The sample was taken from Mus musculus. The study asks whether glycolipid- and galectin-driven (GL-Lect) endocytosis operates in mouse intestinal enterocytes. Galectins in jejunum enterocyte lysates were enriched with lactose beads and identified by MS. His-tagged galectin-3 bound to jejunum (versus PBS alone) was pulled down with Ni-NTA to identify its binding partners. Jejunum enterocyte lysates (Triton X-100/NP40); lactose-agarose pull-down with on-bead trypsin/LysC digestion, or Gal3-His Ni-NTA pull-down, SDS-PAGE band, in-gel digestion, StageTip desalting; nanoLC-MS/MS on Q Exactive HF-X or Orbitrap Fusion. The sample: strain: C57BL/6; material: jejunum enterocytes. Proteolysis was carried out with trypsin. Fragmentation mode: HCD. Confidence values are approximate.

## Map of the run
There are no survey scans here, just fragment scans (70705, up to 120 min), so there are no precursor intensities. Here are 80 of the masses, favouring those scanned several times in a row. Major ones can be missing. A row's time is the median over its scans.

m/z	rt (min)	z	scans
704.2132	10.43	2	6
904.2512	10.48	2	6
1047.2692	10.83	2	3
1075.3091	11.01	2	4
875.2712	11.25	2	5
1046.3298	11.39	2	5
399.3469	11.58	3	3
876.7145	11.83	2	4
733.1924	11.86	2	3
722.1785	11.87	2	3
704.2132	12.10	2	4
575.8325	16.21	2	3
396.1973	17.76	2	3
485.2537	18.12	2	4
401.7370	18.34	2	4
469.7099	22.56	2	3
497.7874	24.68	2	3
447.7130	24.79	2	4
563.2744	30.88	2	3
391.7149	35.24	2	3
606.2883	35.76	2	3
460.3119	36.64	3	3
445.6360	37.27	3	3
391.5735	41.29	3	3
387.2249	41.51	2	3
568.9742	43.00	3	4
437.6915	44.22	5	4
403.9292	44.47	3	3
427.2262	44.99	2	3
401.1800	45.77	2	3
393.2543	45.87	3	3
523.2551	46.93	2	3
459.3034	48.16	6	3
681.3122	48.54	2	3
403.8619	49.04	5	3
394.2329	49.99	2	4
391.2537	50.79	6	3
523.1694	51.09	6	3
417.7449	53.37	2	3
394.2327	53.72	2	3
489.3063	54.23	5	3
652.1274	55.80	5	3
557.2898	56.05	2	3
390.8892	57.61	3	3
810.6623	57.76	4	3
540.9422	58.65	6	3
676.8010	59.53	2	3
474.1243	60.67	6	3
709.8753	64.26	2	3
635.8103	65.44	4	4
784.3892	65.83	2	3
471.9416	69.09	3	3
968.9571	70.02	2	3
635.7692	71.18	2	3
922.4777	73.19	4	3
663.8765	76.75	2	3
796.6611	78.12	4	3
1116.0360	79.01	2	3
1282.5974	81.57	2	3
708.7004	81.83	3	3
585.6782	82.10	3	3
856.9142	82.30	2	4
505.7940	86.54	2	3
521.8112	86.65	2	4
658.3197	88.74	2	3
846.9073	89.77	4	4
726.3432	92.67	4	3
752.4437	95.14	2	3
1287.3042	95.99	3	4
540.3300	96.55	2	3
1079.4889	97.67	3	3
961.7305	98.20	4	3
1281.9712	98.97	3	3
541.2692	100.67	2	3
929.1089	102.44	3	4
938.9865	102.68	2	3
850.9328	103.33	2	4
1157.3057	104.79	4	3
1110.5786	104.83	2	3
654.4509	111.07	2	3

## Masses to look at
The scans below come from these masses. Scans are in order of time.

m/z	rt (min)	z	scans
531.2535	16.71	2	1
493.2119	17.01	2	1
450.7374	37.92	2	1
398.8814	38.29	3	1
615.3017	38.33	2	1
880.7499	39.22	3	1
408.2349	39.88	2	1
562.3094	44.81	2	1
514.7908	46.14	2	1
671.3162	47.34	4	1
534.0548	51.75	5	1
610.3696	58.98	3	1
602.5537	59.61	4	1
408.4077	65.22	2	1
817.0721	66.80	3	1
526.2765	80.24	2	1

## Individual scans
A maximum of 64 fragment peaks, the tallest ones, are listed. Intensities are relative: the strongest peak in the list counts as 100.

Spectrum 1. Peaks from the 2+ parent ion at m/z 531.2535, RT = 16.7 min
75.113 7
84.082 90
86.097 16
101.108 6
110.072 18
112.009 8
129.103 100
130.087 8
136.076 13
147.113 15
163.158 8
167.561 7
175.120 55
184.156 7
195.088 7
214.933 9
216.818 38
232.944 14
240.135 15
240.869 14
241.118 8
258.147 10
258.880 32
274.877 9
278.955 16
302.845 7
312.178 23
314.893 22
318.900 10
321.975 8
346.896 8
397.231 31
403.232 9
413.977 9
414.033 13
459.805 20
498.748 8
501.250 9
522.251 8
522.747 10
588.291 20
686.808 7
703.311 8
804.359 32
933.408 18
Matched peaks:
175.120,y1 +R
312.178,y2 +H
588.291,y4 +FE
703.311,y5 +D
804.359,y6 +T
933.408,y7 +E
258.147,b2 +KE
240.135,b2-18
241.118,b2-17
101.108,a1
522.251,p-18^2
522.747,p-17^2
84.082,imm K-17
110.072,imm H
Best candidate: KETDFEHR
Match confidence: secure

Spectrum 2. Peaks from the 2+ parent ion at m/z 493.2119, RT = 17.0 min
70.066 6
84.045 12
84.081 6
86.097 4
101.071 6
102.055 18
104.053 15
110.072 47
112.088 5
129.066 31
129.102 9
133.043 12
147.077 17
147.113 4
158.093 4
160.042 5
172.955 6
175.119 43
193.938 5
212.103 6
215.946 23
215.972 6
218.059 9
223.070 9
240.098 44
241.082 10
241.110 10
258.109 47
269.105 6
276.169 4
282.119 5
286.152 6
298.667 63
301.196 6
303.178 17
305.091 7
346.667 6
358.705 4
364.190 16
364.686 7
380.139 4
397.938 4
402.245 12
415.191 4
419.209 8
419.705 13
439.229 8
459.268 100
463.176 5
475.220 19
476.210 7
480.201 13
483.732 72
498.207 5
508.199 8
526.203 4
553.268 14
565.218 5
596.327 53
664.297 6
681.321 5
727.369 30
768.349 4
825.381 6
Matched peaks:
175.119,y1 +R
276.169,y2 +T
439.229,y3 +Y
553.268,y4 +N
681.321,y5 +Q
768.349,y6 +S
825.381,y7 +G
218.059,b2 +C[Carbamidomethyl]G
305.091,b3 +S
158.093,y1-17
664.297,y5-17
133.043,a1
84.045,imm Q-17
101.071,imm Q
112.088,imm R-17
Best candidate: C[Carbamidomethyl]GSQNYTR
Match confidence: probable

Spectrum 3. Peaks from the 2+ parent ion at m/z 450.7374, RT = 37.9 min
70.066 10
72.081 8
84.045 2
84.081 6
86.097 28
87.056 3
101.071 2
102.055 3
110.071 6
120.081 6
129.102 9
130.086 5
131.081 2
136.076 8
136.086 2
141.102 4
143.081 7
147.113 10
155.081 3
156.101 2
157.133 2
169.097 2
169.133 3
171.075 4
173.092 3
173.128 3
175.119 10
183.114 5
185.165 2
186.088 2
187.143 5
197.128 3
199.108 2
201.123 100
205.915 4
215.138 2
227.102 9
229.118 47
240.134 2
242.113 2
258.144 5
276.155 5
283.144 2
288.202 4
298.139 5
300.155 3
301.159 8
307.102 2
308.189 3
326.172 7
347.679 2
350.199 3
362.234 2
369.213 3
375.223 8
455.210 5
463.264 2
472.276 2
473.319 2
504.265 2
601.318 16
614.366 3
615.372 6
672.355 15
Matched peaks:
147.113,y1 +K
276.155,y2 +E
375.223,y3 +V
504.265,y4 +E
601.318,y5 +P
301.159,y5^2
672.355,y6 +A
229.118,b2 +DL
300.155,b3 +A
129.102,y1-18
130.086,y1-17
258.144,y2-18
201.123,a2
141.102,internal AP-28
169.097,internal AP
199.108,internal PE-28
227.102,internal PE
298.139,internal APE
326.172,internal PEV
455.210,internal PEVE
70.066,imm P
72.081,imm V
84.045,imm E-18
84.081,imm K-17
86.097,imm L/I
102.055,imm E
Best candidate: DLAPEVEK
Match confidence: secure

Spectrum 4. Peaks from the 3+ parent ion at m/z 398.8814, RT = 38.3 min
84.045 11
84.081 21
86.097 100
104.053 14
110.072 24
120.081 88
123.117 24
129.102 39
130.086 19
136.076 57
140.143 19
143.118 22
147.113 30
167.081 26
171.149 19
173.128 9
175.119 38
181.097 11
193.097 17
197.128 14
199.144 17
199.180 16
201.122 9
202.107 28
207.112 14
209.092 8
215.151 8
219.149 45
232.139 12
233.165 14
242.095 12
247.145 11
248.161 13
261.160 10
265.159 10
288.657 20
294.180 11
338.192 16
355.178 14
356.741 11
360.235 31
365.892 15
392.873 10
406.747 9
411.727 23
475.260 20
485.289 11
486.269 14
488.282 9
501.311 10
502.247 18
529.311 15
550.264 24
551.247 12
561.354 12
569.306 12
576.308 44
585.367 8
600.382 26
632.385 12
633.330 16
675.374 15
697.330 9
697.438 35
Matched peaks:
175.119,y1 +R
232.139,y2 +G
360.235,y3 +K
475.260,y4 +D
576.308,y5 +T
288.657,y5^2
675.374,y6 +V
338.192,y6^2
411.727,y7^2 +F
242.095,b2-18
355.178,b3-18
502.247,b4-18
392.873,p-18^3
84.045,imm Q-17
84.081,imm K-17
86.097,imm L/I
104.053,imm M
120.081,imm F
Best candidate: QMIFVTDKGR
Match confidence: secure

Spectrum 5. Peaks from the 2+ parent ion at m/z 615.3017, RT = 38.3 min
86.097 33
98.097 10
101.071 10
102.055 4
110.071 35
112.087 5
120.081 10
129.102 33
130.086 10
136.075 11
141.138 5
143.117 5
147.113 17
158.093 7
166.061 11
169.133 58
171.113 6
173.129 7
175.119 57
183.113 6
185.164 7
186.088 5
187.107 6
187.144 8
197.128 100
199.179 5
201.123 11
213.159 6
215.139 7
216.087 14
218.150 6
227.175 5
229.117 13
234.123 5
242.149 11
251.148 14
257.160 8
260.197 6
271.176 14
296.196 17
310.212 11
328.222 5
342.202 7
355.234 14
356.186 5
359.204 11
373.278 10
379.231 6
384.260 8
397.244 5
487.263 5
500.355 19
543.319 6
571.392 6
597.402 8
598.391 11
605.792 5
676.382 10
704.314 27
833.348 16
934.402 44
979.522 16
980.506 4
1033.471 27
Matched peaks:
175.119,y1 +R
359.204,y3 +PS
487.263,y4 +Q
704.314,y6 +GC[Carbamidomethyl]
833.348,y7 +E
934.402,y8 +T
1033.471,y9 +V
197.128,b2 +[Delta:H(2)C(2)]-VA
296.196,b3 +V
397.244,b4 +T
158.093,y1-17
379.231,b4-18
98.097,a1
169.133,a2
143.117,internal AV-28
171.113,internal AV
173.129,internal VT-28
183.113,internal VT-18
201.123,internal VT
101.071,imm Q
102.055,imm E
112.087,imm R-17
Best candidate: [Delta:H(2)C(2)]-VAVTEGC[Carbamidomethyl]QPSR
Match confidence: probable

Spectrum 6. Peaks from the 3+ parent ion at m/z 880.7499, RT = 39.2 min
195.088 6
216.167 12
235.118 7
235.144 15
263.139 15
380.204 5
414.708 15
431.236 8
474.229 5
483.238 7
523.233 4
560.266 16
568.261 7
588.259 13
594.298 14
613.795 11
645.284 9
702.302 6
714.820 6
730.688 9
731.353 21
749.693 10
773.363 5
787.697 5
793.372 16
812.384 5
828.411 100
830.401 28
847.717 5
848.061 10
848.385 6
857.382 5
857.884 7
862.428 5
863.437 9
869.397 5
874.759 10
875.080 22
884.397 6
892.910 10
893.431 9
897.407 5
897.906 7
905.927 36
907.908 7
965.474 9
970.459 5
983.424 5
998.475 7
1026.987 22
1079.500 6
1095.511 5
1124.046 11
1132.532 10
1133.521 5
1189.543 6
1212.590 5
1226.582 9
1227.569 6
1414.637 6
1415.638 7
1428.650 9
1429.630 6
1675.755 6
Matched peaks:
431.236,y4
594.298,y5 +Y
731.353,y6 +H
828.411,y7 +P
414.708,y7^2
965.474,y8 +H
483.238,y8^2
1079.500,y9 +N
1226.582,y10 +F
613.795,y10^2
1428.650,y12 +SD
714.820,y12^2
857.382,y14^2 +WV
905.927,y15^2 +P
998.475,y17^2 +GK
1026.987,y18^2 +G
1095.511,y19^2 +H
1124.046,y20^2 +G
749.693,y20^3
1189.543,y21^2 +M
793.372,y21^3
263.139,b2 +VY
588.259,b5 +MGH
645.284,b6 +G
702.302,b7 +G
830.401,b8 +K
1212.590,b11 +PWV
1414.637,b13 +SD
1675.755,b15 +FN
848.385,y14-18^2
897.407,y15-17^2
812.384,b8-18
897.906,b16-18^2
235.144,a2
560.266,a5
874.759,p-18^3
875.080,p-17^3
195.088,internal GH
235.118,internal HP
380.204,internal HGGK
857.884,y14^2 13C
1415.638,b13 13C
Best candidate: VYMGHGGKPWVSDFNHPHYQAGR
Match confidence: secure

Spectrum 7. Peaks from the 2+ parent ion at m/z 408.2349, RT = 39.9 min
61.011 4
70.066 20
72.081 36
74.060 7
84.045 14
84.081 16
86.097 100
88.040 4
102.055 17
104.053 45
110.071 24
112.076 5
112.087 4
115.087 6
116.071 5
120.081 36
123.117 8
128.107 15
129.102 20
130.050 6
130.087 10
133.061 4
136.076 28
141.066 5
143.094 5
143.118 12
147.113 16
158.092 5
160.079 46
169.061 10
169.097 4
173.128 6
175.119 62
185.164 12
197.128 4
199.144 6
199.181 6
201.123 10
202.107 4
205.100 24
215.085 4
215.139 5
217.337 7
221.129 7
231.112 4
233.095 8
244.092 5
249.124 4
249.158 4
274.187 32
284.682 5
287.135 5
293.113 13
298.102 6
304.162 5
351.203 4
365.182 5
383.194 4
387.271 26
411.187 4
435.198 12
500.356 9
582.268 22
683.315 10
Matched peaks:
175.119,y1 +R
274.187,y2 +V
387.271,y3 +L
500.356,y4 +L
158.092,y1-17
169.061,b2-18
298.102,b3-18
411.187,b4-18
102.055,a1
72.081,imm V
84.045,imm E-18
86.097,imm L/I
112.087,imm R-17
Best candidate: EGELLVR
Match confidence: favoured

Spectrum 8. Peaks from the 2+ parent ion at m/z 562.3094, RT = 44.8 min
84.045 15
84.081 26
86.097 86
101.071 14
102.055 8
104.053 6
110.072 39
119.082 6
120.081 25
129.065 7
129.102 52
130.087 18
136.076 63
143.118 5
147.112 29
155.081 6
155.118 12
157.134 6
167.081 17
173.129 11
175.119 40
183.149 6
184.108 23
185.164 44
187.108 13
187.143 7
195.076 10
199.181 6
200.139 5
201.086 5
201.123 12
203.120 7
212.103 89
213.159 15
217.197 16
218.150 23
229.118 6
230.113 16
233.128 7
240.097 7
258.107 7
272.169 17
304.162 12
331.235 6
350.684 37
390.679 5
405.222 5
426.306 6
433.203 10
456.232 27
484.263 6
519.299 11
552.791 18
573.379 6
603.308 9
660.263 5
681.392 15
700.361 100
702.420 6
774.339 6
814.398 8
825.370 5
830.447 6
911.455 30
Matched peaks:
175.119,y1 +R
304.162,y2 +E
433.203,y3 +E
603.308,y5 +GL
700.361,y6 +P
350.684,y6^2
814.398,y7 +N
911.455,y8 +P
456.232,y8^2
213.159,b2 +VL
185.164,a2
84.045,imm E-18
86.097,imm L/I
102.055,imm E
Best candidate: VLPNPGLEER
Match confidence: secure

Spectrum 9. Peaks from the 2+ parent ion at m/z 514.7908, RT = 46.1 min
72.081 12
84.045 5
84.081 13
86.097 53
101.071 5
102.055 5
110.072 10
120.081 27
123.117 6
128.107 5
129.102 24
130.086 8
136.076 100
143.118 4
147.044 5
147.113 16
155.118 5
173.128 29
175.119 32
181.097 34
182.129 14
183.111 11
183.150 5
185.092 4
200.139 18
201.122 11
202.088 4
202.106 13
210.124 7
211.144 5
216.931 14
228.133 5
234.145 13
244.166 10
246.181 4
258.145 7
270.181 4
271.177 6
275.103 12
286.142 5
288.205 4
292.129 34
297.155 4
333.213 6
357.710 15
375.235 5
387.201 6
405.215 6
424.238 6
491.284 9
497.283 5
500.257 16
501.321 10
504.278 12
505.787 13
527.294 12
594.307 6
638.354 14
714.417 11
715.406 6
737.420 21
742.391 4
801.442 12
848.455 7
Matched peaks:
175.119,y1 +R
288.205,y2 +L
375.235,y3 +S
504.278,y4 +E
714.417,y6 +PI
357.710,y6^2
801.442,y7 +S
228.133,b2 +QV
271.177,y2-17
210.124,b2-18
297.155,b3-18
101.071,a1
200.139,a2
505.787,p-18^2
72.081,imm V
84.045,imm E-18
86.097,imm L/I
102.055,imm E
Best candidate: QVSPIESLR
Match confidence: secure
Likely also present: YQVFSAVSK [z=2] - y1 147.113, y2 234.145, b2 292.129, y3 333.213, y5 491.284, y6 638.354, y7 737.420

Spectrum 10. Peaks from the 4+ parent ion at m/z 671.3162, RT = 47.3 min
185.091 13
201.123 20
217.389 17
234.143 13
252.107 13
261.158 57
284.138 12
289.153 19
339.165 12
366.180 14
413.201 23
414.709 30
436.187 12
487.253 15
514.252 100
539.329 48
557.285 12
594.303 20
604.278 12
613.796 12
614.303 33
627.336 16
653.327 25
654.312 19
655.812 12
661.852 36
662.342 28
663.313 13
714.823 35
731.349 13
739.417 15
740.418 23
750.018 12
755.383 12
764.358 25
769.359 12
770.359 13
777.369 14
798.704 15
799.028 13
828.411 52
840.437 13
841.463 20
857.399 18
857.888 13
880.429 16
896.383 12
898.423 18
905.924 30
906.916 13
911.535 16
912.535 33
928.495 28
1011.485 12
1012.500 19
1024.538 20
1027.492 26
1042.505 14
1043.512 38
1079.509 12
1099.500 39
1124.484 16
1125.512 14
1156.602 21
Relative to scan 6, this peptide measures about 42.01 Da heavier. The peaks in common include scan 6's y6, y7, y7^2, y9, y10^2, y12^2, y14^2 and y15^2.
Matched peaks:
594.303,y5
731.349,y6 +H
366.180,y6^2
828.411,y7 +P
414.709,y7^2
1079.509,y9 +NH
613.796,y10^2 +F
714.823,y12^2 +SD
764.358,y13^2 +V
857.399,y14^2 +W
905.924,y15^2 +P
604.278,y15^3
798.704,y21^3
289.153,b2 +[Delta:H(2)C(2)]-VY
436.187,b3 +M[Oxidation]
261.158,a2
252.107,internal GHG
Best candidate: [Delta:H(2)C(2)]-VYM[Oxidation]GHGGKPWVSDFNHPHYQAGR
Match confidence: favoured
Competing matches: [Delta:H(2)C(2)]-VYMGH[Oxidation]GGKPWVSDFNHPHYQAGR [outside chance]
The peaks do not settle the modification site.

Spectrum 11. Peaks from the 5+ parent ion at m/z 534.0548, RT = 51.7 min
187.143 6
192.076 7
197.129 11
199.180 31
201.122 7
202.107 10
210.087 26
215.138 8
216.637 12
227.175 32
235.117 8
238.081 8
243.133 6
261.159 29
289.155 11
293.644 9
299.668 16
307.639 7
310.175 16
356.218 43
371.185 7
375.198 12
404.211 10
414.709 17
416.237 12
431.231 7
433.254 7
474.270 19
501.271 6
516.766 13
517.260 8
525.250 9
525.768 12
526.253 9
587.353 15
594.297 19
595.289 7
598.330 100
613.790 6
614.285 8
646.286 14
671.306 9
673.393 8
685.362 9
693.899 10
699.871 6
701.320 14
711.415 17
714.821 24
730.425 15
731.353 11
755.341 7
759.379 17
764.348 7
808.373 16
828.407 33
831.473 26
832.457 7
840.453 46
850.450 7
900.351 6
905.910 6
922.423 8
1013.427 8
Against scan 6, this peptide measures about 26.01 Da heavier. Recurring here: scan 6's y4, y5, y6, y7, y7^2, y10^2, y12^2 and y15^2. Moved by the same mass: scan 6's b2 to 289.155, b6 to 671.306.
Matched peaks:
431.231,y4
594.297,y5 +Y
731.353,y6 +H
828.407,y7 +P
414.709,y7^2
613.790,y10^2 +FNH
714.821,y12^2 +SD
764.348,y13^2 +V
905.910,y15^2 +PW
289.155,b2 +[Delta:H(2)C(2)]-VY
614.285,b5 +MGH
307.639,b5^2
671.306,b6 +G
755.341,y13-18^2
261.159,a2
Best candidate: [Delta:H(2)C(2)]-VYMGHGGKPWVSDFNHPHYQAGR
Match confidence: favoured

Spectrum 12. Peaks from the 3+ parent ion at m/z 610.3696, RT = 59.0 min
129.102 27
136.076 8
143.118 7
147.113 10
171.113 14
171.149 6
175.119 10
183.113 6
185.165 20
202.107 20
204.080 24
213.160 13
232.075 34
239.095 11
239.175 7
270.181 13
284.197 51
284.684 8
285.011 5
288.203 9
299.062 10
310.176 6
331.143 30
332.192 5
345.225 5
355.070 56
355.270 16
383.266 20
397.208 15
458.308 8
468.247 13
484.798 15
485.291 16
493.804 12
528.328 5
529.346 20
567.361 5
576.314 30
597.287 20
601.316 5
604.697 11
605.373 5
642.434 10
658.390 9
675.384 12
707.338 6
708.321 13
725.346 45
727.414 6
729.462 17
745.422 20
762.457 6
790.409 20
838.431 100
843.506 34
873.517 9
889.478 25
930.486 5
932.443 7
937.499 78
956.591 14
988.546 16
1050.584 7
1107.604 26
Matched peaks:
175.119,y1 +R
288.203,y2 +L
345.225,y3 +G
458.308,y4 +I
529.346,y5 +A
642.434,y6 +L
729.462,y7 +S
843.506,y8 +N
956.591,y9 +L
658.390,b6
745.422,b7 +S
873.517,b8 +K
493.804,b9^2 +L
727.414,b7-18
484.798,b9-18^2
485.291,b9-17^2
762.457,b15-18^2
604.697,p-17^3
Best candidate: RLSLSTSKLNSLAIGLR
Match confidence: secure
Likely also present: LGIVLQEASYK [z=2] - y1 147.113, b2 171.113, b3 284.197, y2 310.176, b4 383.266, y3 397.208, y4 468.247, y5 597.287, y6 725.346, y7 838.431, y8 937.499, y9 1050.584, y10 1107.604

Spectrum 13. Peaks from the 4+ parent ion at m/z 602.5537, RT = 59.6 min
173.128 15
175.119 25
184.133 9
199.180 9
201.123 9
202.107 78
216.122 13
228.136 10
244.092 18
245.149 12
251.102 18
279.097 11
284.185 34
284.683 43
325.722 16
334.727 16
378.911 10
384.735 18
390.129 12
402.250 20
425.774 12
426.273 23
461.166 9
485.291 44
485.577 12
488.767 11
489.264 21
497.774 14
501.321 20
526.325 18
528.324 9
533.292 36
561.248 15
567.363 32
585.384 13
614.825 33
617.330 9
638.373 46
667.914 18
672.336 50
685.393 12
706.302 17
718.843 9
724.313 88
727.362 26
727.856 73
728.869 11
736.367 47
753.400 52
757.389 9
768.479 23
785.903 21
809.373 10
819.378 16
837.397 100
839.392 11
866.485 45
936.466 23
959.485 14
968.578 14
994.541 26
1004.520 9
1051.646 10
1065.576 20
Matched peaks:
175.119,y1 +R
402.250,y3 +QV
638.373,y5 +HV
753.400,y6 +D
866.485,y7 +L
994.541,y8 +Q
497.774,y8^2
1065.576,y9 +A
533.292,y9^2
614.825,y10^2 +Y
672.336,y11^2 +D
736.367,y12^2 +Q
785.903,y13^2 +V
561.248,b5
724.313,b6 +Y
837.397,b7 +L
936.466,b8 +V
488.767,y8-18^2
489.264,y8-17^2
727.362,y12-18^2
727.856,y12-17^2
706.302,b6-18
819.378,b7-18
228.136,internal VQ
244.092,internal QD
251.102,internal SY
279.097,internal DY
Best candidate: KSEESYLVQDYAQLDHVQVR
Match confidence: secure

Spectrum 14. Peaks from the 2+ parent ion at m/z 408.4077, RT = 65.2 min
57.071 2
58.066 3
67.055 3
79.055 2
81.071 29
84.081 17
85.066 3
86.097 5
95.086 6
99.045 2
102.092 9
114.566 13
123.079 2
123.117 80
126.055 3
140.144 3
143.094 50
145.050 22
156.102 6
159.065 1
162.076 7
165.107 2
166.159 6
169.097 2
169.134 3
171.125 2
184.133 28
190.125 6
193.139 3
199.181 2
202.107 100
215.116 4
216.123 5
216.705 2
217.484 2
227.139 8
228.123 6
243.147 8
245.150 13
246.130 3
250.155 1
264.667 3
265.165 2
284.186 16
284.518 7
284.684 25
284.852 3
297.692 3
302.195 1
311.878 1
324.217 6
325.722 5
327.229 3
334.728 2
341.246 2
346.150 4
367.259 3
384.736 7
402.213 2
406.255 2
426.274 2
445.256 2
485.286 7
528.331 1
Matched peaks: no assignments
Best candidate: no confident match

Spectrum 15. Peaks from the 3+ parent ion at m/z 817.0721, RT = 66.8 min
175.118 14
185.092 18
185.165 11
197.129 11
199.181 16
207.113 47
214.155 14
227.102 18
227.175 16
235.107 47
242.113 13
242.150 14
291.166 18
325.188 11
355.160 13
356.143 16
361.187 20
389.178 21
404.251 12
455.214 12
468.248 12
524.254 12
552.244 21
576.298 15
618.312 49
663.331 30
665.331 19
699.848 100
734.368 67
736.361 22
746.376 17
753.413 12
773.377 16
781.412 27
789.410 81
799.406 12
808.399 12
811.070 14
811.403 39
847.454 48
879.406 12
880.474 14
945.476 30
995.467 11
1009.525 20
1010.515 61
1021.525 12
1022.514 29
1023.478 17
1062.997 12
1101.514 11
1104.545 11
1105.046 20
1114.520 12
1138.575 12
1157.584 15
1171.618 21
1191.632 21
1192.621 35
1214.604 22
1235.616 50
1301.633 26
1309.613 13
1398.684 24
Matched peaks: no assignments
Best candidate: not identified

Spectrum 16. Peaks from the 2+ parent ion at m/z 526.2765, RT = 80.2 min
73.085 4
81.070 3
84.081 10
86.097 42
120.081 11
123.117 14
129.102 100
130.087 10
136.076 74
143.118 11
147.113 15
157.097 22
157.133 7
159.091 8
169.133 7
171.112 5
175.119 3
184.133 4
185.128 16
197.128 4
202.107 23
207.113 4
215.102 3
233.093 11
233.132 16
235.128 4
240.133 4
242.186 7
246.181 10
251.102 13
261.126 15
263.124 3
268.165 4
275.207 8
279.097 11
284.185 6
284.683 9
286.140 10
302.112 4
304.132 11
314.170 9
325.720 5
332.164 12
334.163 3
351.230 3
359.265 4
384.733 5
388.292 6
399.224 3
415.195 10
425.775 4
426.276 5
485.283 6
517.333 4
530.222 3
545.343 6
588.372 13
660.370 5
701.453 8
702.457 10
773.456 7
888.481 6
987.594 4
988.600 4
Matched peaks:
147.113,y1 +K
246.181,y2 +V
359.265,y3 +L
545.343,y4 +W
660.370,y5 +D
773.456,y6 +L
888.481,y7 +D
279.097,b2 +YD
129.102,y1-18
130.087,y1-17
251.102,a2
415.195,internal LDW
530.222,internal DLDW
84.081,imm K-17
86.097,imm L/I
136.076,imm Y
159.091,imm W
Best candidate: YDLDWLVK
Match confidence: secure

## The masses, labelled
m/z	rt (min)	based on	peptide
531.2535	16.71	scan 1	KETDFEHR
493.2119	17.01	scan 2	C[Carbamidomethyl]GSQNYTR
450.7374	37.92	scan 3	DLAPEVEK
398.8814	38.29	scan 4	QMIFVTDKGR
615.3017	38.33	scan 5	[Delta:H(2)C(2)]-VAVTEGC[Carbamidomethyl]QPSR
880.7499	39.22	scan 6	VYMGHGGKPWVSDFNHPHYQAGR
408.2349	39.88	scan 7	EGELLVR (uncertain)
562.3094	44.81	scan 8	VLPNPGLEER
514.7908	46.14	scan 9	QVSPIESLR
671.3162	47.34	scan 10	[Delta:H(2)C(2)]-VYM[Oxidation]GHGGKPWVSDFNHPHYQAGR (uncertain)
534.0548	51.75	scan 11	[Delta:H(2)C(2)]-VYMGHGGKPWVSDFNHPHYQAGR (uncertain)
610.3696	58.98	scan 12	RLSLSTSKLNSLAIGLR
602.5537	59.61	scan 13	KSEESYLVQDYAQLDHVQVR
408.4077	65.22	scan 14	unknown
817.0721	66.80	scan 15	unknown
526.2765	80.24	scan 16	YDLDWLVK